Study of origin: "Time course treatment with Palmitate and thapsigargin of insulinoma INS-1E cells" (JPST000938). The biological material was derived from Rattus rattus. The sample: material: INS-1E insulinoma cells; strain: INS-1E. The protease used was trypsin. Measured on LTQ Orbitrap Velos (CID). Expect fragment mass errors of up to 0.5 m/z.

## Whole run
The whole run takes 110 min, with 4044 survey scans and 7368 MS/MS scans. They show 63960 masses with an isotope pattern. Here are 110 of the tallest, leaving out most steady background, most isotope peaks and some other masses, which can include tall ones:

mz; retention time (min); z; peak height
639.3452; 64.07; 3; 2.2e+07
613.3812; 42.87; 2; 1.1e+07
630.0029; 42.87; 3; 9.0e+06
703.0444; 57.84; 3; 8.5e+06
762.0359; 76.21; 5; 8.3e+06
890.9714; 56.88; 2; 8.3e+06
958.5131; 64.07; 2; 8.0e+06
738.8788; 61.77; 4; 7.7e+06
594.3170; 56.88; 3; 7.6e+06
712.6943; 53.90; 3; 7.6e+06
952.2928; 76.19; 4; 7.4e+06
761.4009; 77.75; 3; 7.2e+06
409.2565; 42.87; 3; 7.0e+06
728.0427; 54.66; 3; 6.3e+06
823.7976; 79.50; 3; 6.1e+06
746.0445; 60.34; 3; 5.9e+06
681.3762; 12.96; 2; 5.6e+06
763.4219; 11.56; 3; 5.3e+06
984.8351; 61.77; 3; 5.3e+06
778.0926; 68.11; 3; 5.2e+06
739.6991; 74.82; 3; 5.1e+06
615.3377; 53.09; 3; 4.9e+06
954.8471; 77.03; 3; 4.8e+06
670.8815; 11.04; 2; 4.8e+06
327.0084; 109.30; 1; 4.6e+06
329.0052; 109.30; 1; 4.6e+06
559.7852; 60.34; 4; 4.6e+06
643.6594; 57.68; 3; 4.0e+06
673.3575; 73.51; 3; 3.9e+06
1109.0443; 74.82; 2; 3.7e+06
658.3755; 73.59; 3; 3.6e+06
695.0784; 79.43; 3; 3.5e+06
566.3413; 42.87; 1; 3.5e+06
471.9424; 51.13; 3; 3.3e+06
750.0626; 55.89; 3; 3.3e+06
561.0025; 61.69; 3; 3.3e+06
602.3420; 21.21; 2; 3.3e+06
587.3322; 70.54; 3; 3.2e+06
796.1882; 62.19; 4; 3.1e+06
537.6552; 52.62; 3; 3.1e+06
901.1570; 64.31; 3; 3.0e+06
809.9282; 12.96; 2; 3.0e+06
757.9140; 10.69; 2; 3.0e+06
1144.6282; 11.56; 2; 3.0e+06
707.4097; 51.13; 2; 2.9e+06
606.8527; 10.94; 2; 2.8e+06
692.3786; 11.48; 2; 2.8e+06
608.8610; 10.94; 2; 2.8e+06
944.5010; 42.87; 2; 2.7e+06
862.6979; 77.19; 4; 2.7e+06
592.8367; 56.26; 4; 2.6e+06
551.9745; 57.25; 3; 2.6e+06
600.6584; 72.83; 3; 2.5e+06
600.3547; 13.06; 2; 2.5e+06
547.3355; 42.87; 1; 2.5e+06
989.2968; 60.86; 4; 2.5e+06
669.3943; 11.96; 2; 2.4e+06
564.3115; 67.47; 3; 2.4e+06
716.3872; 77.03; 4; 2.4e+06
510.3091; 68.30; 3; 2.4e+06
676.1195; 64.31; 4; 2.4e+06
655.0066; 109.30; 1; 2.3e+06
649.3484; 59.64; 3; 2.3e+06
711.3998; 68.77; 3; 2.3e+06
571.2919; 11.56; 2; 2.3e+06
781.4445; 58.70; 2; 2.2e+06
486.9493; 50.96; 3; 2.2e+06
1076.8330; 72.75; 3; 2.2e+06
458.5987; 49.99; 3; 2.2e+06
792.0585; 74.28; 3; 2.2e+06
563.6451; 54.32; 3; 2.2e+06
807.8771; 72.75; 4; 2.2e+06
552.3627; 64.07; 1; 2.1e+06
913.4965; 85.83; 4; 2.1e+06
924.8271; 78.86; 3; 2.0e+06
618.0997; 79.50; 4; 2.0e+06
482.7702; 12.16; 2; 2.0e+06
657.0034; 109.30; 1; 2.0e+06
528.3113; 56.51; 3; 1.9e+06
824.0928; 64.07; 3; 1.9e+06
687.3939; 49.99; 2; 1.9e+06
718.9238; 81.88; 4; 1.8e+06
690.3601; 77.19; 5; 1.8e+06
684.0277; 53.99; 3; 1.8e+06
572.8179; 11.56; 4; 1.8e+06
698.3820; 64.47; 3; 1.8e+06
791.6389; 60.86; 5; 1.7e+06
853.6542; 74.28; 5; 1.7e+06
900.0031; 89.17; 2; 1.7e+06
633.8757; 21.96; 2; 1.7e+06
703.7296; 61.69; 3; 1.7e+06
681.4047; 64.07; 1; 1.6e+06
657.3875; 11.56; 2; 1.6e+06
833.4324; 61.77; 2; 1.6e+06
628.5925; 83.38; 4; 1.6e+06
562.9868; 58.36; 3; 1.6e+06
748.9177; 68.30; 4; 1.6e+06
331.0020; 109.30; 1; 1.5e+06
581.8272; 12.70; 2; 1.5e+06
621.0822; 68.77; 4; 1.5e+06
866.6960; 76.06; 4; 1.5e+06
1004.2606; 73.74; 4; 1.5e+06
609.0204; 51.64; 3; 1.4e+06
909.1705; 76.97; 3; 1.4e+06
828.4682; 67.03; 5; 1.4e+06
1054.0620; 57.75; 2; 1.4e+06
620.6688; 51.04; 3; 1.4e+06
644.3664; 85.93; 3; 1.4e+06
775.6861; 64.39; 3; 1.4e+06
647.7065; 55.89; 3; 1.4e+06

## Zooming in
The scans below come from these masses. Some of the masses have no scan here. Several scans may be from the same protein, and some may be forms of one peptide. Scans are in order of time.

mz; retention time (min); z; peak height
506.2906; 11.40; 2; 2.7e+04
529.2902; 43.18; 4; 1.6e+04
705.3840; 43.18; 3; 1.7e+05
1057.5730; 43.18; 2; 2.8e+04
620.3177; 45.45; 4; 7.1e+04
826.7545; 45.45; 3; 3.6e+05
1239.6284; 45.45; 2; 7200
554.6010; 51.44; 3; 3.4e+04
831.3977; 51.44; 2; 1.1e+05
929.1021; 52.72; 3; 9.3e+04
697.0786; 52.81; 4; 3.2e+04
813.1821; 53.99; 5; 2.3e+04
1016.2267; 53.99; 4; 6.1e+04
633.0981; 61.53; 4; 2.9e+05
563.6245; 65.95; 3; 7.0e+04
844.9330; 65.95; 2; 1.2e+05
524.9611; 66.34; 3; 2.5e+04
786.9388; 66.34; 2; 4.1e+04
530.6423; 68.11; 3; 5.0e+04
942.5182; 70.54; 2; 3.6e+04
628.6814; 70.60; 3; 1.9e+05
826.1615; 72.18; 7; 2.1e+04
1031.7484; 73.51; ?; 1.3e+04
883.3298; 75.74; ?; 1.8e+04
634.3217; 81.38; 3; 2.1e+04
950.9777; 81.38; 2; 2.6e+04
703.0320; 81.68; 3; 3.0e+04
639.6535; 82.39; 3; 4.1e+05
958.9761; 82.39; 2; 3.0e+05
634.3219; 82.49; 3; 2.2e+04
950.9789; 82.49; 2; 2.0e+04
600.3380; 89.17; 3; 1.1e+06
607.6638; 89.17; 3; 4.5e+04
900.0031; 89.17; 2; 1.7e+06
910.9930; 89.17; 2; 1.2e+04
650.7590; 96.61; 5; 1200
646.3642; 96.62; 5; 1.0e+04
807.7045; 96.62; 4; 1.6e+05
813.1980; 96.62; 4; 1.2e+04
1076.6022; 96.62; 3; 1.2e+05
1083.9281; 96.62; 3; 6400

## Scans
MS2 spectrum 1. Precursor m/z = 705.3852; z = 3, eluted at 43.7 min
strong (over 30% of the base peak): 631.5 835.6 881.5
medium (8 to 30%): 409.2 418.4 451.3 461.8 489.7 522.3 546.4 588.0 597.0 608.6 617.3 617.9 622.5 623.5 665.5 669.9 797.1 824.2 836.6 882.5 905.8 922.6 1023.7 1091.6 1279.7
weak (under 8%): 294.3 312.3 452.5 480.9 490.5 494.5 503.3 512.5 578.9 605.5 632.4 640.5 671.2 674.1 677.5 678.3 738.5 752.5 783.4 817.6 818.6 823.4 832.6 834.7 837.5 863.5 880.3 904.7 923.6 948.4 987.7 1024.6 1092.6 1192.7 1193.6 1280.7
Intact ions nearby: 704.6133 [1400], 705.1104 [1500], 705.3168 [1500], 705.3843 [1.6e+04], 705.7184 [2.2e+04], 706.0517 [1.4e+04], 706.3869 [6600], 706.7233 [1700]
Peak labels: 451.3 [y1+ +K(itraq8)], 522.3 [y2+ +A], 623.5 [y3+ +T], 312.3 [y3++], 738.5 [y4+ +D], 835.6 [y5+ +P], 418.4 [y5++], 922.6 [y6+ +S], 461.8 [y6++], 1023.7 [y7+ +T], 512.5 [y7++], 617.3 [y9++ +PL], 665.5 [b4+], 752.5 [b5+ +S], 881.5 [b6+ +E], 489.7 [b7++ +P], 1091.6 [b8+ +L], 546.4 [b8++], 1192.7 [b9+ +T], 597.0 [b9++], 1279.7 [b10+ +S], 640.5 [b10++], 797.1 [b13++ +PDT], 832.6 [b14++ +A], 605.5 [y3-H2O+], 817.6 [y5-H2O+], 503.3 [y7-H2O++], 608.6 [y9-H2O++], 863.5 [b6-H2O+], 480.9 [b7-H2O++], 588.0 [b9-H2O++], 631.5 [b10-H2O++], 452.5 [y1+ isotope], 836.6 [y5+ isotope], 882.5 [b6+ isotope], 923.6 [y6+ isotope], 1024.6 [y7+ isotope], 1092.6 [b8+ isotope], 1193.6 [b9+ isotope], 1280.7 [b10+ isotope]
Interpretation: (itraq8)-SSSVSEPLTSPDTAK(itraq8) (99%)
Source protein: peptidylprolyl isomerase (Fkbp15, A0A8I5ZXY2, Rattus norvegicus)

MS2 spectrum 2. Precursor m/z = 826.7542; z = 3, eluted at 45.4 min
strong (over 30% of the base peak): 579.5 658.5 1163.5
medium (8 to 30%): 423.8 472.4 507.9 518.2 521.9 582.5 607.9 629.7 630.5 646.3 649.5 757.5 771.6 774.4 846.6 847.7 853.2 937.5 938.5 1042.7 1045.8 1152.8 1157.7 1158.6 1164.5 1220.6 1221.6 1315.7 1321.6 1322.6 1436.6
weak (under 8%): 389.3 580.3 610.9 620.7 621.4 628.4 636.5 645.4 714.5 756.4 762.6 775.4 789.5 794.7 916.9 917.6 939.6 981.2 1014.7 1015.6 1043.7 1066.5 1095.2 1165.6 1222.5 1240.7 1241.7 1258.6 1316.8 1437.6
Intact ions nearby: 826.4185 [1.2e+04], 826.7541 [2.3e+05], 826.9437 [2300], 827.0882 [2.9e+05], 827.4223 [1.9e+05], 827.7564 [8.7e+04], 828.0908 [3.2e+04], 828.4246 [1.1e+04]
Peak labels: 389.3 [y3+ +VDR], 518.2 [y4+ +E], 646.3 [y5+ +Q], 774.4 [y6+ +Q], 937.5 [y7+ +Y], 1066.5 [y8+ +E], 1163.5 [y9+ +P], 582.5 [y9++], 1220.6 [y10+ +G], 610.9 [y10++], 1321.6 [y11+ +T], 1436.6 [y12+ +D], 645.4 [b3+ +(itraq8)-RLA], 789.5 [b5+ +SG], 846.6 [b6+ +G], 423.8 [b6++], 472.4 [b7++ +P], 1042.7 [b8+ +V], 521.9 [b8++], 1157.7 [b9+ +D], 579.5 [b9++], 1258.6 [b10+ +T], 629.7 [b10++], 1315.7 [b11+ +G], 658.5 [b11++], 771.6 [b13++ +PE], 853.2 [b14++ +Y], 981.2 [b16++ +QQ], 1045.8 [b17++ +E], 1095.2 [b18++ +V], 1152.8 [b19++ +D], 756.4 [y6-H2O+], 714.5 [b4-H2O+], 1240.7 [b10-H2O+], 649.5 [b11-H2O++], 762.6 [b13-H2O++], 1014.7 [a8+], 775.4 [y6+ isotope], 847.7 [b6+ isotope], 938.5 [y7+ isotope], 1043.7 [b8+ isotope], 1158.6 [b9+ isotope], 1164.5 [y9+ isotope], 1221.6 [y10+ isotope], 1316.8 [b11+ isotope], 1322.6 [y11+ isotope], 1437.6 [y12+ isotope]
Interpretation: (itraq8)-RLASGGPVDTGPEYQQEVDR (99%)
Source protein: ATP synthase peripheral stalk subunit F6, mitochondrial (Atp5pf, P21571, Rattus norvegicus)

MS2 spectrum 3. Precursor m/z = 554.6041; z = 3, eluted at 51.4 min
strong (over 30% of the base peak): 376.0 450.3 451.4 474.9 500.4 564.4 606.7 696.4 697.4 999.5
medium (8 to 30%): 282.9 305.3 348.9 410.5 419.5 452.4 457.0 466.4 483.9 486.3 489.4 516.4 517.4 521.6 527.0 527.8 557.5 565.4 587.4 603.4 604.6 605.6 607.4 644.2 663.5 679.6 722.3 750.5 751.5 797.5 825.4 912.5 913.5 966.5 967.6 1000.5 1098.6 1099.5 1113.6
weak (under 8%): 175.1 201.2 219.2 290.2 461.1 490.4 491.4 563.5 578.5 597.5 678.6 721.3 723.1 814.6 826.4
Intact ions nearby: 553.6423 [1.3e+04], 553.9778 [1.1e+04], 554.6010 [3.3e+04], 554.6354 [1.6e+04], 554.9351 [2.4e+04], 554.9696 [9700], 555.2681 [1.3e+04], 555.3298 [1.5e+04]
Peak labels: 175.1 [y1+ +R], 290.2 [y2+ +D], 450.3 [y3+ +C(cam)], 696.4 [y5+ +FV], 348.9 [y5++], 825.4 [y6+ +E], 912.5 [y7+ +S], 457.0 [y7++], 587.4 [y9++ +NM(ox)], 644.2 [y10++ +L], 489.4 [b2+ +(itraq8)-AL], 603.4 [b3+ +N], 750.5 [b4+ +M(ox)], 419.5 [b5++ +S], 966.5 [b6+ +E], 483.9 [b6++], 1113.6 [b7+ +F], 557.5 [b7++], 606.7 [b8++ +V], 578.5 [y9-H2O++], 410.5 [b5-H2O++], 474.9 [b6-H2O++], 490.4 [b2+ isotope], 697.4 [y5+ isotope], 751.5 [b4+ isotope], 826.4 [y6+ isotope], 913.5 [y7+ isotope], 967.6 [b6+ isotope]
Interpretation: (itraq8)-ALNM(ox)SEFVC(cam)DR (90%)
Source protein: Ubiquitin carboxyl-terminal hydrolase 4 (Usp4, B2GUZ1, Rattus norvegicus)

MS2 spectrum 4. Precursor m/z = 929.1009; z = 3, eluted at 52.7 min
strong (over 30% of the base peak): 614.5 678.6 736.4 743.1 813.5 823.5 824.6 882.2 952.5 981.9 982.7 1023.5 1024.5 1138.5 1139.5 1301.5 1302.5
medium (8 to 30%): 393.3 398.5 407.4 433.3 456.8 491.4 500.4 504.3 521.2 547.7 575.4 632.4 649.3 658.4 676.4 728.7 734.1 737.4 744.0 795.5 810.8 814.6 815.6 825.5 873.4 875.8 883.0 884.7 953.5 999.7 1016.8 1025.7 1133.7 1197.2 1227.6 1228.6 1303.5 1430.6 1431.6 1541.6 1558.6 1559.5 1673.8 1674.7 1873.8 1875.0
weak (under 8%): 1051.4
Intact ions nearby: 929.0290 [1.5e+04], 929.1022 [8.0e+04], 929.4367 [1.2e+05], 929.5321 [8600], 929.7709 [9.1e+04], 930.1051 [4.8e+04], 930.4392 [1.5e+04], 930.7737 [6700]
Peak labels: 393.3 [y2+ +W(diox)R], 521.2 [y3+ +Q], 649.3 [y4+ +Q], 736.4 [y5+ +S], 823.5 [y6+ +S], 952.5 [y7+ +E], 1023.5 [y8+ +A], 1138.5 [y9+ +D], 1301.5 [y10+ +Y], 1430.6 [y11+ +E], 1558.6 [y12+ +Q], 1673.8 [y13+ +D], 1873.8 [y15+ +SL], 433.3 [b1+ +(itraq8)-Q], 575.4 [b3+ +AA], 676.4 [b4+ +T], 813.5 [b5+ +H], 407.4 [b5++], 456.8 [b6++ +V], 999.7 [b7+ +S], 500.4 [b7++], 1227.6 [b9+ +LD], 614.5 [b9++], 678.6 [b10++ +Q], 743.1 [b11++ +E], 882.2 [b13++ +YD], 981.9 [b15++ +AE], 1197.2 [b19++], 632.4 [y4-NH3+], 658.4 [b4-H2O+], 795.5 [b5-H2O+], 734.1 [b11-H2O++], 1016.8 [b16-H2O++], 504.3 [b2+ or y3-NH3+], 737.4 [y5+ isotope], 814.6 [b5+ isotope], 953.5 [y7+ isotope], 1024.5 [y8+ isotope], 1139.5 [y9+ isotope], 1228.6 [b9+ isotope], 1302.5 [y10+ isotope], 1431.6 [y11+ isotope], 1559.5 [y12+ isotope], 1674.7 [y13+ isotope], 1875.0 [y15+ isotope]
Interpretation: (itraq8)-QAATHVSLDQEYDAESSQQW(diox)R (85%)
Source protein: Trafficking protein particle complex subunit 8 (Trappc8, F1M9W9, Rattus norvegicus)

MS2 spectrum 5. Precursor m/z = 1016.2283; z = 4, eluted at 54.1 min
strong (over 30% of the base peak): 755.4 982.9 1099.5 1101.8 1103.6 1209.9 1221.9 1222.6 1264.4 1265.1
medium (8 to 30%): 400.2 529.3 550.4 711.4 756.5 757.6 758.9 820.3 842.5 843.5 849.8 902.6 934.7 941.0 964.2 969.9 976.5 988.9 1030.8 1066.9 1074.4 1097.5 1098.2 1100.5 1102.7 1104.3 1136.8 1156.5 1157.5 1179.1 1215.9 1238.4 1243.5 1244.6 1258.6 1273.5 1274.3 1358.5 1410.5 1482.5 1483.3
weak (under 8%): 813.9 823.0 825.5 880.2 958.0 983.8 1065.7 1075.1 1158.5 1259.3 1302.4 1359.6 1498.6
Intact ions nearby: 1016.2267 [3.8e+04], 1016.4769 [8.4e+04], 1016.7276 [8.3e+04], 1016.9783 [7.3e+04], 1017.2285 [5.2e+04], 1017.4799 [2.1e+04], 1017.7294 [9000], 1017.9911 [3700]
Peak labels: 400.2 [y3+ +QPR], 529.3 [y4+ +E], 755.4 [y6+ +PE], 842.5 [y7+ +S], 1099.5 [y9+ +PC(cam)], 550.4 [y9++], 1156.5 [y10+ +G], 1243.5 [y11+ +S], 1358.5 [y12+ +D], 758.9 [y14++ +GT], 823.0 [y16++ +GA], 1030.8 [b17++], 711.4 [b18+++ +A], 1101.8 [b19++ +A], 1209.9 [b21++ +SE], 1238.4 [b22++ +G], 849.8 [b23+++ +A], 1302.4 [b24++ +G], 1410.5 [b26++ +TD], 1482.5 [b28++ +SG], 1074.4 [b30+++ +PC(cam)], 1103.6 [b31+++ +S], 1221.9 [b34+++ +PEE], 1264.4 [b35+++ +Q], 1498.6 [y14-H2O+], 756.5 [y6+ isotope], 843.5 [y7+ isotope], 1100.5 [y9+ isotope], 1157.5 [y10+ isotope], 1244.6 [y11+ isotope], 1359.6 [y12+ isotope]
Interpretation: (itraq8)-GHAELVC(cam)LSGPHPVTEAAASEGAGTDSGPC(cam)SPEEQPR (90%)
Source protein: Esterase OVCA2 (Ovca2, A6HGP6, Rattus norvegicus)

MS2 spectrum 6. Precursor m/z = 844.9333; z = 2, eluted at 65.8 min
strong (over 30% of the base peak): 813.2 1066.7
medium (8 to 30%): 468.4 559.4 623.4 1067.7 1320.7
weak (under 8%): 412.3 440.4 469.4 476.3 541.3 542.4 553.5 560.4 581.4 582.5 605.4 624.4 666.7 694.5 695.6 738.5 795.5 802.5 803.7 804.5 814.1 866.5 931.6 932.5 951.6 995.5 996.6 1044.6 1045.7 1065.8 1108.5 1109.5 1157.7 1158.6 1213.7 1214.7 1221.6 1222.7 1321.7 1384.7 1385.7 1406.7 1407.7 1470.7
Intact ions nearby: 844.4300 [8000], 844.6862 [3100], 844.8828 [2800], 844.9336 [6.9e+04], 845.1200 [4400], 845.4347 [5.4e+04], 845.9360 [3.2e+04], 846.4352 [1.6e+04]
Peak labels: 476.3 [y4+], 623.4 [y5+ +F], 995.5 [y8+ +EQD], 1108.5 [y9+ +L], 1221.6 [y10+ +L], 468.4 [b1+ +(itraq8)-Y], 581.4 [b2+ +L], 694.5 [b3+ +L], 951.6 [b5+ +EQ], 1066.7 [b6+ +D], 1213.7 [b7+ +F], 440.4 [a1+], 553.5 [a2+], 469.4 [b1+ isotope], 582.5 [b2+ isotope], 624.4 [y5+ isotope], 695.6 [b3+ isotope], 996.6 [y8+ isotope], 1067.7 [b6+ isotope], 1109.5 [y9+ isotope], 1214.7 [b7+ isotope], 1222.7 [y10+ isotope]
Interpretation: (itraq8)-YLLEQDFPGM(ox)R (99%)
Source protein: EH domain-containing protein 3 (Ehd3, Q8R491, Rattus norvegicus)

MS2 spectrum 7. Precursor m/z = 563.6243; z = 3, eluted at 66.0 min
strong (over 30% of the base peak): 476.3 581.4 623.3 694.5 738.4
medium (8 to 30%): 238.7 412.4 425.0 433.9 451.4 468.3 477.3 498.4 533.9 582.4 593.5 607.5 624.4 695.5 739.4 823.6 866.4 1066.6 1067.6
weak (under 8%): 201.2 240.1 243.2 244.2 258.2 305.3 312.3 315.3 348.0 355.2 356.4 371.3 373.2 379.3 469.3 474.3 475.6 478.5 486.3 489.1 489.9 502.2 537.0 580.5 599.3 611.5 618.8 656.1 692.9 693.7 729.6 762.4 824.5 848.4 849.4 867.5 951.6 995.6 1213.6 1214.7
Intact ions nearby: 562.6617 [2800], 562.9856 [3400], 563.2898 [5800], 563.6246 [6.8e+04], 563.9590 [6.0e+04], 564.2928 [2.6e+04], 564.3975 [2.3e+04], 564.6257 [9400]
The same neutral mass as scan 6, in a different charge state and at about the same time. The peaks in common include that scan's b2+, b3+, b5+, b6+, b7+, y4+, y5+ and y8+.
Peak labels: 379.3 [y3+ +GM(ox)R], 476.3 [y4+ +P], 238.7 [y4++], 623.3 [y5+ +F], 312.3 [y5++], 738.4 [y6+ +D], 866.4 [y7+ +Q], 433.9 [y7++], 995.6 [y8+ +E], 498.4 [y8++], 611.5 [y10++ +LL], 468.3 [b1+ +(itraq8)-Y], 581.4 [b2+ +L], 694.5 [b3+ +L], 823.6 [b4+ +E], 412.4 [b4++], 951.6 [b5+ +Q], 1066.6 [b6+ +D], 533.9 [b6++], 1213.6 [b7+ +F], 607.5 [b7++], 656.1 [b8++ +P], 848.4 [y7-H2O+], 849.4 [y7-NH3+], 425.0 [y7-H2O++], 469.3 [b1+ isotope], 477.3 [y4+ isotope], 582.4 [b2+ isotope], 624.4 [y5+ isotope], 695.5 [b3+ isotope], 739.4 [y6+ isotope], 824.5 [b4+ isotope], 867.5 [y7+ isotope], 1067.6 [b6+ isotope], 1214.7 [b7+ isotope]
Interpretation: (itraq8)-YLLEQDFPGM(ox)R (99%)
Source protein: EH domain-containing protein 3 (Ehd3, Q8R491, Rattus norvegicus)

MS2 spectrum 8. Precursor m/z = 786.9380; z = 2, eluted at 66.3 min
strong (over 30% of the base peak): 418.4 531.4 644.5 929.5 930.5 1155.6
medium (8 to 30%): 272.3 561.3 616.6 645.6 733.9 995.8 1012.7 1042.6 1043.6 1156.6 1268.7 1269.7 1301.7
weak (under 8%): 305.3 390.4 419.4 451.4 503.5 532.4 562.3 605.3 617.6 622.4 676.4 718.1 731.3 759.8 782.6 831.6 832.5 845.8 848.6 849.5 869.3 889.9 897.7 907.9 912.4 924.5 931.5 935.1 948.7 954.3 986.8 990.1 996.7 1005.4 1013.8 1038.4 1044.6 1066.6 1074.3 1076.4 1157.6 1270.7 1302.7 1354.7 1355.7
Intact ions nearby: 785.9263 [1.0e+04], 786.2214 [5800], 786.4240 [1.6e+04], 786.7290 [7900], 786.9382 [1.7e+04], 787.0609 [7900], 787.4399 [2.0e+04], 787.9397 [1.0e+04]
Peak labels: 272.3 [y2+ +PR], 561.3 [y4+ +C(cam)E], 676.4 [y5+ +D], 832.5 [y7+ +GV], 929.5 [y8+ +P], 1042.6 [y9+ +L], 1155.6 [y10+ +L], 418.4 [b1+ +(itraq8)-L], 531.4 [b2+ +L], 644.5 [b3+ +L], 897.7 [b6+ +PGV], 1012.7 [b7+ +D], 1301.7 [b9+ +C(cam)E], 912.4 [y8-NH3+], 390.4 [a1+], 503.5 [a2+], 616.6 [a3+], 419.4 [b1+ isotope], 532.4 [b2+ isotope], 562.3 [y4+ isotope], 645.6 [b3+ isotope], 930.5 [y8+ isotope], 1013.8 [b7+ isotope], 1043.6 [y9+ isotope], 1156.6 [y10+ isotope], 1302.7 [b9+ isotope]
Interpretation: (itraq8)-LLLPGVDC(cam)EPR (99%)
Source protein: Ankyrin repeat- and BTB/POZ domain-containing protein 3 (Abtb3, D4AC89, Rattus norvegicus)

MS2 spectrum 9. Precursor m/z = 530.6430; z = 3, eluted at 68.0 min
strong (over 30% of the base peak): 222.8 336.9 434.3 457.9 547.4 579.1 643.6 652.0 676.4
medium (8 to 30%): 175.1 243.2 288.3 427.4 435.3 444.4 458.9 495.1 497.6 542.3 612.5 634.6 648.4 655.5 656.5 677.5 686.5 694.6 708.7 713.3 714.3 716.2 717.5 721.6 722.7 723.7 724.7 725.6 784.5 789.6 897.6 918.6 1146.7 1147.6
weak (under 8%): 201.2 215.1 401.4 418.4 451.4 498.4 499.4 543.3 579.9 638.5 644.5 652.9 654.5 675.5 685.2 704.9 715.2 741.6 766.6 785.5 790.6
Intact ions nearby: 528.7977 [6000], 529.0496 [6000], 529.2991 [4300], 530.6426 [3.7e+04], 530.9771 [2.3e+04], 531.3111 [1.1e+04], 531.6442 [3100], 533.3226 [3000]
Peak labels: 175.1 [y1+ +R], 288.3 [y2+ +L], 444.4 [y3+ +R], 222.8 [y3++], 336.9 [y5++ +LD], 401.4 [y6++ +E], 457.9 [y7++ +L], 579.1 [y9++ +LE], 434.3 [b1+ +(itraq8)-E], 547.4 [b2+ +L], 676.4 [b3+ +E], 789.6 [b4+ +L], 918.6 [b5+ +E], 1146.7 [b7+ +LD], 652.0 [b8++ +R], 708.7 [b9++ +L], 427.4 [y3-NH3+], 542.3 [y4-NH3+], 654.5 [y5-H2O+], 655.5 [y5-NH3+], 784.5 [y6-NH3+], 897.6 [y7-NH3+], 648.4 [a3+], 435.3 [b1+ isotope], 543.3 [y4-NH3+ isotope], 656.5 [y5-NH3+ isotope], 677.5 [b3+ isotope], 785.5 [y6-NH3+ isotope], 790.6 [b4+ isotope], 1147.6 [b7+ isotope]
Interpretation: (itraq8)-ELELELDRLR (99%)
Source protein: Protein HEXIM1 (Hexim1, Q5M9G1, Rattus norvegicus)

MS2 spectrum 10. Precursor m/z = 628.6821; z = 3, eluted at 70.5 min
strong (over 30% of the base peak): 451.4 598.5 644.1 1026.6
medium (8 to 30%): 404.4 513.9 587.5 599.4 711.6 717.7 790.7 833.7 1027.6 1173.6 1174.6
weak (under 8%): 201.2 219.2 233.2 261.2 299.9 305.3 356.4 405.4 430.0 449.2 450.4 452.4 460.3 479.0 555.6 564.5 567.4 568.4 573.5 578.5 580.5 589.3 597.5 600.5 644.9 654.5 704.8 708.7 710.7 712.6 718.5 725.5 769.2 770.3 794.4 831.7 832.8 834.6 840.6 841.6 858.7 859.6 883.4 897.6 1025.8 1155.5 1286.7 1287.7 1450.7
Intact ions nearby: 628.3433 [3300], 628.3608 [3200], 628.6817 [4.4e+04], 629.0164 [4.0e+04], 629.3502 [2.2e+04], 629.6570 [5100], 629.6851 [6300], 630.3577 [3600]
Peak labels: 451.4 [y1+ +K(itraq8)], 598.5 [y2+ +F], 299.9 [y2++], 711.6 [y3+ +L], 356.4 [y3++], 858.7 [y4+ +F], 430.0 [y4++], 404.4 [b1+ +(itraq8)-V], 567.4 [b2+ +Y], 654.5 [b3+ +S], 725.5 [b4+ +A], 840.6 [b5+ +D], 897.6 [b6+ +G], 1026.6 [b7+ +E], 1173.6 [b8+ +F], 587.5 [b8++], 1286.7 [b9+ +L], 644.1 [b9++], 717.7 [b10++ +F], 578.5 [b8-H2O++], 513.9 [b7++ or y6-H2O++], 405.4 [b1+ isotope], 452.4 [y1+ isotope], 568.4 [b2+ isotope], 599.4 [y2+ isotope], 712.6 [y3+ isotope], 841.6 [b5+ isotope], 859.6 [y4+ isotope], 1027.6 [b7+ isotope], 1174.6 [b8+ isotope], 1287.7 [b9+ isotope]
Interpretation: (itraq8)-VYSADGEFLFK(itraq8) (99%)
Source protein: Tripartite motif-containing protein 3 (Trim3, O70277, Rattus norvegicus)

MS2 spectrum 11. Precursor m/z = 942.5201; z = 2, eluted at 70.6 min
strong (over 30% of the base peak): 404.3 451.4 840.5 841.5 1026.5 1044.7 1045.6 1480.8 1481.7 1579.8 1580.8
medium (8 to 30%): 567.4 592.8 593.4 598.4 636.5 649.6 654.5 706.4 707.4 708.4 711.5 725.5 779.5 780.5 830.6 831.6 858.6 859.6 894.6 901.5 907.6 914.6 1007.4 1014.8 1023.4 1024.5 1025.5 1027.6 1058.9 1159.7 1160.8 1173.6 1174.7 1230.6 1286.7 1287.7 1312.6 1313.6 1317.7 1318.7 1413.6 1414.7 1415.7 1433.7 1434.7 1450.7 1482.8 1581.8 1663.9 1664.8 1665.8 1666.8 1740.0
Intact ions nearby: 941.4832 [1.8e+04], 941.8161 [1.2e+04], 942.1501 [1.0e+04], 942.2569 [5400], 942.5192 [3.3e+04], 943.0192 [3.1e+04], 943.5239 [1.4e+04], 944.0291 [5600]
Same neutral mass as scan 10, in a different charge state and at about the same time. The peaks in common include scan 10's b4+, b7+, b8+, b9+, y1+, y2+, y3+ and y4+.
Peak labels: 451.4 [y1+ +K(itraq8)], 598.4 [y2+ +F], 711.5 [y3+ +L], 858.6 [y4+ +F], 1044.7 [y6+ +GE], 1159.7 [y7+ +D], 1230.6 [y8+ +A], 1317.7 [y9+ +S], 1480.8 [y10+ +Y], 404.3 [b1+ +(itraq8)-V], 567.4 [b2+ +Y], 654.5 [b3+ +S], 725.5 [b4+ +A], 1026.5 [b7+ +DGE], 1173.6 [b8+ +F], 1286.7 [b9+ +L], 1433.7 [b10+ +F], 636.5 [b3-H2O+], 707.4 [b4-H2O+], 840.5 [b5+ or y4-H2O+], 859.6 [y4+ isotope], 1045.6 [y6+ isotope], 1160.8 [y7+ isotope], 1174.7 [b8+ isotope], 1287.7 [b9+ isotope], 1318.7 [y9+ isotope], 1434.7 [b10+ isotope], 1481.7 [y10+ isotope]
Interpretation: (itraq8)-VYSADGEFLFK(itraq8) (99%)
Source protein: Tripartite motif-containing protein 3 (Trim3, O70277, Rattus norvegicus)

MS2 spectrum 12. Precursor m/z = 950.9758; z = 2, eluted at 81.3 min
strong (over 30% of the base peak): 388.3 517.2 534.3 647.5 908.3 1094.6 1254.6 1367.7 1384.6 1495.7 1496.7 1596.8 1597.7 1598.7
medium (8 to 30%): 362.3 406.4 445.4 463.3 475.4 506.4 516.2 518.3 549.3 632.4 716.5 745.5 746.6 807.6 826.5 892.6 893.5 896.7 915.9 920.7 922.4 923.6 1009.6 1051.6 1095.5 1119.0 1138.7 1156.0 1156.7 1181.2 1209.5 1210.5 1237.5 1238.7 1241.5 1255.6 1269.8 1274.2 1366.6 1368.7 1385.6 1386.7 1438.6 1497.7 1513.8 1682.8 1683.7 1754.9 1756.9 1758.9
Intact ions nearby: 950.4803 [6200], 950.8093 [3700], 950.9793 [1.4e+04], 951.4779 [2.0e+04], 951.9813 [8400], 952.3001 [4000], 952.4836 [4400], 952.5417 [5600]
Peak labels: 388.3 [y4+], 517.2 [y5+ +E], 632.4 [y6+ +D], 745.5 [y7+ +L], 892.6 [y8+ +F], 1094.6 [y9+ +W(ox)], 1254.6 [y10+ +C(cam)], 1367.7 [y11+ +L], 1438.6 [y12+ +A], 1495.7 [y13+ +G], 406.4 [b1+ +(itraq8)-T], 463.3 [b2+ +G], 534.3 [b3+ +A], 647.5 [b4+ +L], 807.6 [b5+ +C(cam)], 1009.6 [b6+ +W(ox)], 1156.7 [b7+ +F], 1269.8 [b8+ +L], 1384.6 [b9+ +D], 1513.8 [b10+ +E], 445.4 [b2-H2O+], 516.2 [b3-H2O+], 1138.7 [b7-H2O+], 1366.6 [b9-H2O+], 506.4 [a3+], 518.3 [y5+ isotope], 746.6 [y7+ isotope], 893.5 [y8+ isotope], 1095.5 [y9+ isotope], 1255.6 [y10+ isotope], 1368.7 [y11+ isotope], 1385.6 [b9+ isotope], 1496.7 [y13+ isotope]
Interpretation: (itraq8)-TGALC(cam)W(ox)FLDEAAAR (90%)
Source protein: 6-phosphogluconolactonase (Pgls, P85971, Rattus norvegicus)

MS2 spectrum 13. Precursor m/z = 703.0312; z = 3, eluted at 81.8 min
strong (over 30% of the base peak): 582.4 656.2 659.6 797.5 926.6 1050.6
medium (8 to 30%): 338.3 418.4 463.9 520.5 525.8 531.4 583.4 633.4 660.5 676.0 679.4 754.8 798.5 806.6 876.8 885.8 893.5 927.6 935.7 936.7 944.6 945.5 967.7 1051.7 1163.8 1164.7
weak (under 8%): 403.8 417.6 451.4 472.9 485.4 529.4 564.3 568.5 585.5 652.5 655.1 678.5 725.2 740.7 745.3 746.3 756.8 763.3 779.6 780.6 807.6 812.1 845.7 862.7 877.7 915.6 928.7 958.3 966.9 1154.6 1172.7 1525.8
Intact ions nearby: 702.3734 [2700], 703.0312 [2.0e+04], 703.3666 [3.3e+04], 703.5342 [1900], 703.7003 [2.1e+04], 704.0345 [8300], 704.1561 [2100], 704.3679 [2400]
Peak labels: 338.3 [y2+ +YR], 485.4 [y3+ +F], 582.4 [y4+ +P], 797.5 [y6+ +TN], 944.6 [y7+ +M(ox)], 472.9 [y7++], 529.4 [y8++ +I], 1172.7 [y9+ +D], 725.2 [y11++ +FE], 845.7 [y13++ +LQ], 418.4 [b1+ +(itraq8)-I], 531.4 [b2+ +L], 659.6 [b3+ +Q], 806.6 [b4+ +F], 935.7 [b5+ +E], 1050.6 [b6+ +D], 1163.8 [b7+ +I], 656.2 [b8++ +M(ox)], 1525.8 [b10+ +TN], 812.1 [b11++ +P], 885.8 [b12++ +F], 678.5 [y5-H2O+], 679.4 [y5-NH3+], 463.9 [y7-H2O++], 520.5 [y8-H2O++], 1154.6 [y9-H2O+], 754.8 [b10-H2O++], 876.8 [b12-H2O++], 583.4 [y4+ isotope], 660.5 [b3+ isotope], 798.5 [y6+ isotope], 807.6 [b4+ isotope], 936.7 [b5+ isotope], 945.5 [y7+ isotope], 1051.7 [b6+ isotope], 1164.7 [b7+ isotope]
Interpretation: (itraq8)-ILQFEDIM(ox)TNPFYR (99%)
Source protein: Sorting nexin 25 (Snx25, A0A8I5ZS17, Rattus norvegicus)

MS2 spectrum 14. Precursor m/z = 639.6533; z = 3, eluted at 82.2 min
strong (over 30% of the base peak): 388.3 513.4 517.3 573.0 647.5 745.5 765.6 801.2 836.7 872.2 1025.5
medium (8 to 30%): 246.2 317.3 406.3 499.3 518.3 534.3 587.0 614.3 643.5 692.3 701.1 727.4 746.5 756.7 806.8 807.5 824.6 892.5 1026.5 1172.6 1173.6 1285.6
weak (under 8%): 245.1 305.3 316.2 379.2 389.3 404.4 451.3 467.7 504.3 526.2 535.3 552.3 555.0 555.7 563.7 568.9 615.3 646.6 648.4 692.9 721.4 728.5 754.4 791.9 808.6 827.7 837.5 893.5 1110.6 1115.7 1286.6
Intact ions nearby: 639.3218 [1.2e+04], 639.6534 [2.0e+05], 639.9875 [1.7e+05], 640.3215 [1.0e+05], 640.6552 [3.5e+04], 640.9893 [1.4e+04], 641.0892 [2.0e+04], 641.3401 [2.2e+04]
Against scan 12, the neutral mass is about 16.00 Da heavier. Recurring here: that scan's b1+, b3+, b4+, b5+, y4+, y5+, y7+ and y8+. Shifted by that mass: that scan's b6+ to 1025.5, b7+ to 1172.6, b8+ to 1285.6, y9+ to 1110.6.
Peak labels: 246.2 [y2+ +AR], 317.3 [y3+ +A], 388.3 [y4+ +A], 517.3 [y5+ +E], 745.5 [y7+ +LD], 892.5 [y8+ +F], 1110.6 [y9+ +W(diox)], 406.3 [b1+ +(itraq8)-T], 534.3 [b3+ +GA], 647.5 [b4+ +L], 807.5 [b5+ +C(cam)], 1025.5 [b6+ +W(diox)], 513.4 [b6++], 1172.6 [b7+ +F], 587.0 [b7++], 1285.6 [b8+ +L], 643.5 [b8++], 701.1 [b9++ +D], 765.6 [b10++ +E], 801.2 [b11++ +A], 836.7 [b12++ +A], 872.2 [b13++ +A], 499.3 [y5-H2O+], 614.3 [y6-H2O+], 727.4 [y7-H2O+], 827.7 [b12-H2O++], 692.3 [y11++ or b9-H2O++], 756.7 [y13++ or b10-H2O++], 389.3 [y4+ isotope], 518.3 [y5+ isotope], 535.3 [b3+ isotope], 648.4 [b4+ isotope], 728.5 [y7-H2O+ isotope], 746.5 [y7+ isotope], 808.6 [b5+ isotope], 893.5 [y8+ isotope], 1026.5 [b6+ isotope], 1173.6 [b7+ isotope], 1286.6 [b8+ isotope]
Interpretation: (itraq8)-TGALC(cam)W(diox)FLDEAAAR (90%)
Source protein: 6-phosphogluconolactonase (Pgls, P85971, Rattus norvegicus)

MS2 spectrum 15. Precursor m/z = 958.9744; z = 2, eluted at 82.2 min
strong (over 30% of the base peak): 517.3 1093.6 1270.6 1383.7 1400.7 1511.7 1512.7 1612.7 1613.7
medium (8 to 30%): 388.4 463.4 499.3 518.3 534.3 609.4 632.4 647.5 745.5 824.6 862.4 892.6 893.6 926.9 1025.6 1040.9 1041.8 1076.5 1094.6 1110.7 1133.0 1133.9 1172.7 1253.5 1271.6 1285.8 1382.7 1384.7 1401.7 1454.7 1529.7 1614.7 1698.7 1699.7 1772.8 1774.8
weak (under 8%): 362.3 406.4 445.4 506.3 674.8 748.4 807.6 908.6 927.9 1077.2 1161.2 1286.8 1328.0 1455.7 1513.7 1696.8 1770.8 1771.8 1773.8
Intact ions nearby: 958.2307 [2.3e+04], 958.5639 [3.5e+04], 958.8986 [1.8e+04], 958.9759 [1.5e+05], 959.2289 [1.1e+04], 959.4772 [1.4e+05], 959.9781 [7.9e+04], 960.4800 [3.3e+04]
The same neutral mass as scan 14, in a different charge state and at about the same time. Shared peaks include that scan's b6+, b7+, b8+, y4+, y5+, y7+, y8+ and y9+.
Peak labels: 388.4 [y4+], 517.3 [y5+ +E], 632.4 [y6+ +D], 745.5 [y7+ +L], 892.6 [y8+ +F], 1110.7 [y9+ +W(diox)], 1270.6 [y10+ +C(cam)], 1383.7 [y11+ +L], 1454.7 [y12+ +A], 1511.7 [y13+ +G], 406.4 [b1+ +(itraq8)-T], 463.4 [b2+ +G], 534.3 [b3+ +A], 647.5 [b4+ +L], 807.6 [b5+ +C(cam)], 1025.6 [b6+ +W(diox)], 1172.7 [b7+ +F], 1285.8 [b8+ +L], 1400.7 [b9+ +D], 1529.7 [b10+ +E], 499.3 [y5-H2O+], 1093.6 [y9-NH3+], 1253.5 [y10-NH3+], 445.4 [b2-H2O+], 1382.7 [b9-H2O+], 506.3 [a3+], 518.3 [y5+ isotope], 893.6 [y8+ isotope], 1094.6 [y9-NH3+ isotope], 1271.6 [y10+ isotope], 1286.8 [b8+ isotope], 1384.7 [y11+ isotope], 1401.7 [b9+ isotope], 1455.7 [y12+ isotope], 1512.7 [y13+ isotope]
Interpretation: (itraq8)-TGALC(cam)W(diox)FLDEAAAR (90%)
Source protein: 6-phosphogluconolactonase (Pgls, P85971, Rattus norvegicus)

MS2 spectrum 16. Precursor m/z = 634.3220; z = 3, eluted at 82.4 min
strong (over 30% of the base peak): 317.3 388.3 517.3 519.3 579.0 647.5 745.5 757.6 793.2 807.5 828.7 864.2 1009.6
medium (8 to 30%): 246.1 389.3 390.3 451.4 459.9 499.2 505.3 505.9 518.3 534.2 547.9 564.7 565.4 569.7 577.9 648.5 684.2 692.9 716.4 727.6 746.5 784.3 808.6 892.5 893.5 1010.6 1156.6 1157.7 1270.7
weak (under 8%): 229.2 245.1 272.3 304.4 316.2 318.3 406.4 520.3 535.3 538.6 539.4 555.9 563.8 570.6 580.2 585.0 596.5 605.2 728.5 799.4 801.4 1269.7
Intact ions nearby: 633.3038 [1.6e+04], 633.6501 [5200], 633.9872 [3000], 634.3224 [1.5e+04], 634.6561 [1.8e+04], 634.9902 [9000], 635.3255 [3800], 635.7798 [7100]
Same neutral mass as scan 12, at another charge. Shared peaks include that scan's b5+, b6+, b7+, b8+, y4+, y5+, y7+ and y8+.
Peak labels: 246.1 [y2+ +AR], 317.3 [y3+ +A], 388.3 [y4+ +A], 517.3 [y5+ +E], 745.5 [y7+ +LD], 892.5 [y8+ +F], 547.9 [y9++ +W(ox)], 406.4 [b1+ +(itraq8)-T], 647.5 [b4+ +GAL], 807.5 [b5+ +C(cam)], 1009.6 [b6+ +W(ox)], 505.3 [b6++], 1156.6 [b7+ +F], 579.0 [b7++], 1269.7 [b8+ +L], 692.9 [b9++ +D], 757.6 [b10++ +E], 793.2 [b11++ +A], 828.7 [b12++ +A], 864.2 [b13++ +A], 229.2 [y2-NH3+], 684.2 [y11++ or b9-H2O++], 518.3 [y5+ isotope], 648.5 [b4+ isotope], 746.5 [y7+ isotope], 808.6 [b5+ isotope], 893.5 [y8+ isotope], 1010.6 [b6+ isotope], 1157.7 [b7+ isotope]
Interpretation: (itraq8)-TGALC(cam)W(ox)FLDEAAAR (90%)
Source protein: 6-phosphogluconolactonase (Pgls, P85971, Rattus norvegicus)

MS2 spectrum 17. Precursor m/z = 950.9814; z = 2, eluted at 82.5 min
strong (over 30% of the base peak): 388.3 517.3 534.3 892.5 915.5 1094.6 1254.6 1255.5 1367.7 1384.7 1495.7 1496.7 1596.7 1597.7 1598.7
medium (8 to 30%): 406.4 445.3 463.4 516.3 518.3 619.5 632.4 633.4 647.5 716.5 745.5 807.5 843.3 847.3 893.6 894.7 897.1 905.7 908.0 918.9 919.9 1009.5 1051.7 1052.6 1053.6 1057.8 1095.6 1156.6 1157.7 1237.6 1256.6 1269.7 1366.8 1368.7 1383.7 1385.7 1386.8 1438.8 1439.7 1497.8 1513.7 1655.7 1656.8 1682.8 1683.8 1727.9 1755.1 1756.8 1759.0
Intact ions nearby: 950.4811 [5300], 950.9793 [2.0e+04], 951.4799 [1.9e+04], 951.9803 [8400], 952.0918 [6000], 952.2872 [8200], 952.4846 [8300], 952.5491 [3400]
Same neutral mass as scan 16, at another charge and at about the same time. Shared peaks include that scan's b5+, b6+, b7+, b8+, y4+, y5+, y7+ and y8+.
Peak labels: 388.3 [y4+], 517.3 [y5+ +E], 632.4 [y6+ +D], 745.5 [y7+ +L], 892.5 [y8+ +F], 1094.6 [y9+ +W(ox)], 1254.6 [y10+ +C(cam)], 1367.7 [y11+ +L], 1438.8 [y12+ +A], 1495.7 [y13+ +G], 406.4 [b1+ +(itraq8)-T], 463.4 [b2+ +G], 534.3 [b3+ +A], 647.5 [b4+ +L], 807.5 [b5+ +C(cam)], 1009.5 [b6+ +W(ox)], 1156.6 [b7+ +F], 1269.7 [b8+ +L], 1384.7 [b9+ +D], 1513.7 [b10+ +E], 1655.7 [b12+ +AA], 1237.6 [y10-NH3+], 445.3 [b2-H2O+], 516.3 [b3-H2O+], 1366.8 [b9-H2O+], 619.5 [a4+], 518.3 [y5+ isotope], 633.4 [y6+ isotope], 893.6 [y8+ isotope], 1095.6 [y9+ isotope], 1157.7 [b7+ isotope], 1255.5 [y10+ isotope], 1368.7 [y11+ isotope], 1385.7 [b9+ isotope], 1439.7 [y12+ isotope], 1496.7 [y13+ isotope], 1656.8 [b12+ isotope]
Interpretation: (itraq8)-TGALC(cam)W(ox)FLDEAAAR (90%)
Source protein: 6-phosphogluconolactonase (Pgls, P85971, Rattus norvegicus)

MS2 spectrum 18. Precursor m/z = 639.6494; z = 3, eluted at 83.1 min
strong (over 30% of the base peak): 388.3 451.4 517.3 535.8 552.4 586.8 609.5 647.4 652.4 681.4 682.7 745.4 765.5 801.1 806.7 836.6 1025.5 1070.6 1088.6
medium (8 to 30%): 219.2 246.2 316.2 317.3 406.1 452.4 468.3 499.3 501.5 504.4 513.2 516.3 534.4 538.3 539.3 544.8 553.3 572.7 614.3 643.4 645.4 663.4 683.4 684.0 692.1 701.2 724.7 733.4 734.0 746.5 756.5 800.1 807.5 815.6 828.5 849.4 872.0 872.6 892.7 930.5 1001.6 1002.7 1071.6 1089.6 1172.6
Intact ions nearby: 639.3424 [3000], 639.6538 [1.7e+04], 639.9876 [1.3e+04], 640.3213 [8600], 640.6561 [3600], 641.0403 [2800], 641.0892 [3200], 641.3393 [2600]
The same neutral mass as scan 15, in a different charge state. The peaks in common include scan 15's b3+, b4+, b6+, b7+, y4+, y5+ and y7+.
Peak labels: 246.2 [y2+ +AR], 317.3 [y3+ +A], 388.3 [y4+ +A], 517.3 [y5+ +E], 745.4 [y7+ +LD], 534.4 [b3+ +(itraq8)-TGA], 647.4 [b4+ +L], 1025.5 [b6+ +C(cam)W(diox)], 1172.6 [b7+ +F], 586.8 [b7++], 643.4 [b8++ +L], 701.2 [b9++ +D], 765.5 [b10++ +E], 801.1 [b11++ +A], 836.6 [b12++ +A], 872.0 [b13++ +A], 499.3 [y5-H2O+], 614.3 [y6-H2O+], 683.4 [y11-H2O++], 516.3 [b3-H2O+], 756.5 [y13++ or b10-H2O++], 746.5 [y7+ isotope]
Interpretation: (itraq8)-TGALC(cam)W(diox)FLDEAAAR (90%)
Source protein: 6-phosphogluconolactonase (Pgls, P85971, Rattus norvegicus)

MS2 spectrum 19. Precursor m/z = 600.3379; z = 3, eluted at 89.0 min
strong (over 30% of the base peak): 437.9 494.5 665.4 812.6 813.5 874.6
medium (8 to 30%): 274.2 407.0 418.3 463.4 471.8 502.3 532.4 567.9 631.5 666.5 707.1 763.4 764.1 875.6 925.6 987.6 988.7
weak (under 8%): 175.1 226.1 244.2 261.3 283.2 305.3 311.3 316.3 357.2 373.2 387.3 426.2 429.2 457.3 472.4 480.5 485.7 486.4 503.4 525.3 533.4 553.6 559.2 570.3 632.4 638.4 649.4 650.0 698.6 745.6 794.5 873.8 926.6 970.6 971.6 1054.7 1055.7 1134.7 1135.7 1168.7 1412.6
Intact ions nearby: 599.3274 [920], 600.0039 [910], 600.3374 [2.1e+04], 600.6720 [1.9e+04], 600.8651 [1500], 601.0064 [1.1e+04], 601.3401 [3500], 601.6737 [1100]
Peak labels: 175.1 [y1+ +R], 274.2 [y2+ +V], 387.3 [y3+ +L], 502.3 [y4+ +D], 665.4 [y5+ +Y], 812.6 [y6+ +F], 407.0 [y6++], 925.6 [y7+ +I], 463.4 [y7++], 1054.7 [y8+ +E], 1168.7 [y9+ +N], 418.3 [b1+ +(itraq8)-I], 532.4 [b2+ +N], 631.5 [b3+ +V], 745.6 [b4+ +N], 874.6 [b5+ +E], 437.9 [b5++], 987.6 [b6+ +I], 494.5 [b6++], 1134.7 [b7+ +F], 567.9 [b7++], 649.4 [b8++ +Y], 707.1 [b9++ +D], 763.4 [b10++ +L], 794.5 [y6-H2O+], 970.6 [b6-NH3+], 503.4 [y4+ isotope], 533.4 [b2+ isotope], 632.4 [b3+ isotope], 666.5 [y5+ isotope], 813.5 [y6+ isotope], 875.6 [b5+ isotope], 926.6 [y7+ isotope], 971.6 [b6-NH3+ isotope], 988.7 [b6+ isotope], 1055.7 [y8+ isotope], 1135.7 [b7+ isotope]
Interpretation: (itraq8)-INVNEIFYDLVR (99%)
Source protein: Ras-related protein Rap-1b (Rap1b, Q62636, Rattus norvegicus) (or a close relative)

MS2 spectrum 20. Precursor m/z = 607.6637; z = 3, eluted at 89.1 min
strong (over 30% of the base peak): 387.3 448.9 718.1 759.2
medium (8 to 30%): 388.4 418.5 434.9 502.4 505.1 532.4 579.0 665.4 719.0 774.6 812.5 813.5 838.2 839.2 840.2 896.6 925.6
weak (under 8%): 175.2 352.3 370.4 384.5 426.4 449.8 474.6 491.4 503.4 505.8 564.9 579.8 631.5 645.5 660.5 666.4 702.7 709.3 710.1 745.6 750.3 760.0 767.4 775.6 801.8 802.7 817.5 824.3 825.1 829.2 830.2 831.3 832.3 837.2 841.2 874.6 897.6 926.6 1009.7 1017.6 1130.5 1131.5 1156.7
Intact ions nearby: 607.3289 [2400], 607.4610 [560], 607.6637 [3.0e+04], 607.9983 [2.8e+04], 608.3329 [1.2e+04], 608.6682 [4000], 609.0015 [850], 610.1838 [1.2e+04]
Relative to scan 19, the neutral mass is about 21.98 Da heavier. Recurring here: that scan's b3+, b4+, y1+, y3+, y4+, y5+, y6+ and y7+. Shifted by that mass, divided by the ion's charge: that scan's b5+ to 896.6, b5++ to 448.9, b6+ to 1009.7, b6++ to 505.1, b7+ to 1156.7.
Peak labels: 175.2 [y1+ +R], 387.3 [y3+ +LV], 502.4 [y4+ +D], 665.4 [y5+ +Y], 812.5 [y6+ +F], 925.6 [y7+ +I], 645.5 [y10++ +VNE(na)], 418.5 [b1+ +(itraq8)-I], 532.4 [b2+ +N], 631.5 [b3+ +V], 745.6 [b4+ +N], 896.6 [b5+ +E(na)], 448.9 [b5++], 1009.7 [b6+ +I], 505.1 [b6++], 1156.7 [b7+ +F], 579.0 [b7++], 660.5 [b8++ +Y], 718.1 [b9++ +D], 774.6 [b10++ +L], 370.4 [y3-NH3+], 388.4 [y3+ isotope], 503.4 [y4+ isotope], 666.4 [y5+ isotope], 813.5 [y6+ isotope], 897.6 [b5+ isotope], 926.6 [y7+ isotope]
Interpretation: (itraq8)-INVNEIFYDLVR, carrying a sodium ion in place of a proton (+21.982 Da) at an undetermined site (90%)
Source protein: Ras-related protein Rap-1b (Rap1b, Q62636, Rattus norvegicus) (or a close relative)

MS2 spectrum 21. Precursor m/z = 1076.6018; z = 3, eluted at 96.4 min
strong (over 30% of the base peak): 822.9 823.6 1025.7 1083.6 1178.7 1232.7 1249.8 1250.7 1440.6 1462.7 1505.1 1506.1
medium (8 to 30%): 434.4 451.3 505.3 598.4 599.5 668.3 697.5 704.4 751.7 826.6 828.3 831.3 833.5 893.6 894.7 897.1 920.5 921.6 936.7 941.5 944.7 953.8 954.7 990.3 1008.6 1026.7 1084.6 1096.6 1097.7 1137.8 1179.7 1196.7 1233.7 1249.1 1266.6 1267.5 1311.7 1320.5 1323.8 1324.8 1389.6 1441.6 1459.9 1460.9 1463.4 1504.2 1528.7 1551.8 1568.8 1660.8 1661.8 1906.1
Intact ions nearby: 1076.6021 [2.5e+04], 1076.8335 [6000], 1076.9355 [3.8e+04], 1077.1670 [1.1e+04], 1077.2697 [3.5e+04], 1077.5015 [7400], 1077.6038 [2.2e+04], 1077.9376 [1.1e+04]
Peak labels: 451.3 [y1+ +K(itraq8)], 598.4 [y2+ +M(ox)], 697.5 [y3+ +V], 826.6 [y4+ +E], 954.7 [y5+ +Q], 1096.6 [y7+ +AA], 1323.8 [y10+ +GGL], 828.3 [y13++ +AFI], 941.5 [y15++ +IN], 990.3 [y16++ +P], 751.7 [b4+], 893.6 [b6+ +AA], 1178.7 [b9+ +GDL], 1249.8 [b10+ +A], 1459.9 [b12+ +PI], 822.9 [b14++ +NA], 1137.8 [b21++], 1266.6 [b23++ +QE], 1389.6 [b25++ +VM(ox)], 434.4 [y1-NH3+], 936.7 [y5-H2O+], 1008.6 [y6-NH3+], 1025.7 [y6+ or y17++], 1097.7 [y7+ isotope], 1179.7 [b9+ isotope], 1250.7 [b10+ isotope], 1324.8 [y10+ isotope], 1460.9 [b12+ isotope]
Interpretation: (itraq8)-LAYVAAGDLAPINAFIGGLAAQEVM(ox)K(itraq8) (99%)
Source protein: Ubiquitin-like modifier-activating enzyme 1 (Uba1, Q5U300, Rattus norvegicus)

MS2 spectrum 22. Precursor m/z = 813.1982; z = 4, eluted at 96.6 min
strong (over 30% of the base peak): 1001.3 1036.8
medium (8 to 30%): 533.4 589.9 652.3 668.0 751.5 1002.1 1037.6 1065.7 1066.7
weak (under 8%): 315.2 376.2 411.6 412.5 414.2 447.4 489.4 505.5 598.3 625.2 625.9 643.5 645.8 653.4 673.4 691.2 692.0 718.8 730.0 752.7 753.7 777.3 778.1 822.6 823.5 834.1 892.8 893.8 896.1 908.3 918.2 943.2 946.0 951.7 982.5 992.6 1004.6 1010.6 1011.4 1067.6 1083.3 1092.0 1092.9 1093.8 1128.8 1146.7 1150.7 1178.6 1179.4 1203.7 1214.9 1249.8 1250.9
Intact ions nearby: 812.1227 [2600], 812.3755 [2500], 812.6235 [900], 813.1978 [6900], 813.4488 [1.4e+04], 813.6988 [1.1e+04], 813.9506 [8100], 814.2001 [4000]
Relative to scan 21, this peptide measures about 21.98 Da heavier. Shared peaks include scan 21's b4+ and b10+. Shifted by that mass, divided by the ion's charge: scan 21's y16++ to 1001.3.
Peak labels: 730.0 [y11++], 896.1 [y14++ +NAF], 1001.3 [y16++ +PI], 1036.8 [y17++ +A], 1179.4 [y20++ +GDL], 489.4 [b2+ +(itraq8)-LA], 652.3 [b3+ +Y], 751.5 [b4+ +V], 822.6 [b5+ +A], 1065.7 [b8+ +AGD], 533.4 [b8++], 589.9 [b9++ +L], 1249.8 [b10+ +A], 653.4 [b3+ isotope], 752.7 [b4+ isotope], 1250.9 [b10+ isotope]
Interpretation: (itraq8)-LAYVAAGDLAPINAFIGGLAAQEVM(ox)K(itraq8) with a sodium ion in place of a proton (+21.982 Da); the site is not settled (90%)
Source protein: Ubiquitin-like modifier-activating enzyme 1 (Uba1, Q5U300, Rattus norvegicus)

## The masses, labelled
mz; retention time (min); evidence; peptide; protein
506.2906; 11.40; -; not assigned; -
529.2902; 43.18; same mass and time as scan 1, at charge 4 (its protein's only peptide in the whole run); (itraq8)-SSSVSEPLTSPDTAK(itraq8); Fkbp15 (rests on one peptide)
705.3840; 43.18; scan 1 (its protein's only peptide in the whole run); (itraq8)-SSSVSEPLTSPDTAK(itraq8); Fkbp15 (rests on one peptide)
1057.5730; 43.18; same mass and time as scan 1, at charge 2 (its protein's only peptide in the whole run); (itraq8)-SSSVSEPLTSPDTAK(itraq8); Fkbp15 (rests on one peptide)
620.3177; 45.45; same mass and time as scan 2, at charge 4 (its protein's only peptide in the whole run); (itraq8)-RLASGGPVDTGPEYQQEVDR; Atp5pf (rests on one peptide)
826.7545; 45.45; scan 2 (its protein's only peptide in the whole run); (itraq8)-RLASGGPVDTGPEYQQEVDR; Atp5pf (rests on one peptide)
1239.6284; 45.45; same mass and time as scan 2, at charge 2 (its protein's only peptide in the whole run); (itraq8)-RLASGGPVDTGPEYQQEVDR; Atp5pf (rests on one peptide)
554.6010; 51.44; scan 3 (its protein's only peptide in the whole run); (itraq8)-ALNM(ox)SEFVC(cam)DR; Usp4 (rests on one peptide)
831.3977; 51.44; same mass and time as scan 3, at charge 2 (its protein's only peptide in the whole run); (itraq8)-ALNM(ox)SEFVC(cam)DR; Usp4 (rests on one peptide)
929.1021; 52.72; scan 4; (itraq8)-QAATHVSLDQEYDAESSQQW(diox)R; Trappc8
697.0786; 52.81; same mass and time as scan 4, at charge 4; (itraq8)-QAATHVSLDQEYDAESSQQW(diox)R; Trappc8
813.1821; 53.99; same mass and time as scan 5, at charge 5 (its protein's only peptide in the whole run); (itraq8)-GHAELVC(cam)LSGPHPVTEAAASEGAGTDSGPC(cam)SPEEQPR; Ovca2 (rests on one peptide)
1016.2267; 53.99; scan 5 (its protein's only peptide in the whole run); (itraq8)-GHAELVC(cam)LSGPHPVTEAAASEGAGTDSGPC(cam)SPEEQPR; Ovca2 (rests on one peptide)
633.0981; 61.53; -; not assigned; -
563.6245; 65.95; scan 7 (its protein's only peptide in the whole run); (itraq8)-YLLEQDFPGM(ox)R; Ehd3 (rests on one peptide)
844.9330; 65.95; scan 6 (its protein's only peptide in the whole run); (itraq8)-YLLEQDFPGM(ox)R; Ehd3 (rests on one peptide)
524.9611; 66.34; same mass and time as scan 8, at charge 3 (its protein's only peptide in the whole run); (itraq8)-LLLPGVDC(cam)EPR; Abtb3 (rests on one peptide)
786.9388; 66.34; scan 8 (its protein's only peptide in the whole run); (itraq8)-LLLPGVDC(cam)EPR; Abtb3 (rests on one peptide)
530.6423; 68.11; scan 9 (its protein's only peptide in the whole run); (itraq8)-ELELELDRLR; Hexim1 (rests on one peptide)
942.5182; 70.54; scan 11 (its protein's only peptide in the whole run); (itraq8)-VYSADGEFLFK(itraq8); Trim3 (rests on one peptide)
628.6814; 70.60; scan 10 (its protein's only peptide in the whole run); (itraq8)-VYSADGEFLFK(itraq8); Trim3 (rests on one peptide)
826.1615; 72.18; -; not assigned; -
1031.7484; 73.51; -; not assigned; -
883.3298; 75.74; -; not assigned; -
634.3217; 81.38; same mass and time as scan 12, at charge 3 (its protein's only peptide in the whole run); (itraq8)-TGALC(cam)W(ox)FLDEAAAR; Pgls (rests on one peptide)
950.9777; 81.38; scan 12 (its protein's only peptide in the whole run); (itraq8)-TGALC(cam)W(ox)FLDEAAAR; Pgls (rests on one peptide)
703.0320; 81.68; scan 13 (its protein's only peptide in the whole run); (itraq8)-ILQFEDIM(ox)TNPFYR; Snx25 (rests on one peptide)
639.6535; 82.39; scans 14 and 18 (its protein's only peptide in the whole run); (itraq8)-TGALC(cam)W(diox)FLDEAAAR; Pgls (rests on one peptide)
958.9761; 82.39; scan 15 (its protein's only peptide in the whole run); (itraq8)-TGALC(cam)W(diox)FLDEAAAR; Pgls (rests on one peptide)
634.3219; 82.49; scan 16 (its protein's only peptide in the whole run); (itraq8)-TGALC(cam)W(ox)FLDEAAAR; Pgls (rests on one peptide)
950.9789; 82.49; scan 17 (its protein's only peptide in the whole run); (itraq8)-TGALC(cam)W(ox)FLDEAAAR; Pgls (rests on one peptide)
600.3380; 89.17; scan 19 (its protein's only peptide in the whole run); (itraq8)-INVNEIFYDLVR; Rap1b (or a close relative) (rests on one peptide)
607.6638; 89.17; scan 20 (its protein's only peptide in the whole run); (itraq8)-INVNEIFYDLVR, carrying a sodium ion in place of a proton (+21.982 Da) at an undetermined site; Rap1b (or a close relative) (rests on one peptide)
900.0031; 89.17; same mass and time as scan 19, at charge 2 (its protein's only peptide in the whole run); (itraq8)-INVNEIFYDLVR; Rap1b (or a close relative) (rests on one peptide)
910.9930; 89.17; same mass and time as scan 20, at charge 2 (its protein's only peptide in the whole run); (itraq8)-INVNEIFYDLVR and a sodium ion in place of a proton (+21.982 Da), position not fixed by the fragments; Rap1b (or a close relative) (rests on one peptide)
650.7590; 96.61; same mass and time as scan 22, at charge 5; (itraq8)-LAYVAAGDLAPINAFIGGLAAQEVM(ox)K(itraq8) with a sodium ion in place of a proton (+21.982 Da) (unlocalised); Uba1
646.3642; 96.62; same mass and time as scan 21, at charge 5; (itraq8)-LAYVAAGDLAPINAFIGGLAAQEVM(ox)K(itraq8); Uba1
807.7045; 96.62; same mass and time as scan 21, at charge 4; (itraq8)-LAYVAAGDLAPINAFIGGLAAQEVM(ox)K(itraq8); Uba1
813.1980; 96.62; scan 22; (itraq8)-LAYVAAGDLAPINAFIGGLAAQEVM(ox)K(itraq8), carrying a sodium ion in place of a proton (+21.982 Da) at an undetermined site; Uba1
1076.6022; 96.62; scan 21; (itraq8)-LAYVAAGDLAPINAFIGGLAAQEVM(ox)K(itraq8); Uba1
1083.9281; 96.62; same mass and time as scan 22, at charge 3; (itraq8)-LAYVAAGDLAPINAFIGGLAAQEVM(ox)K(itraq8) + a sodium ion in place of a proton (+21.982 Da) (site open); Uba1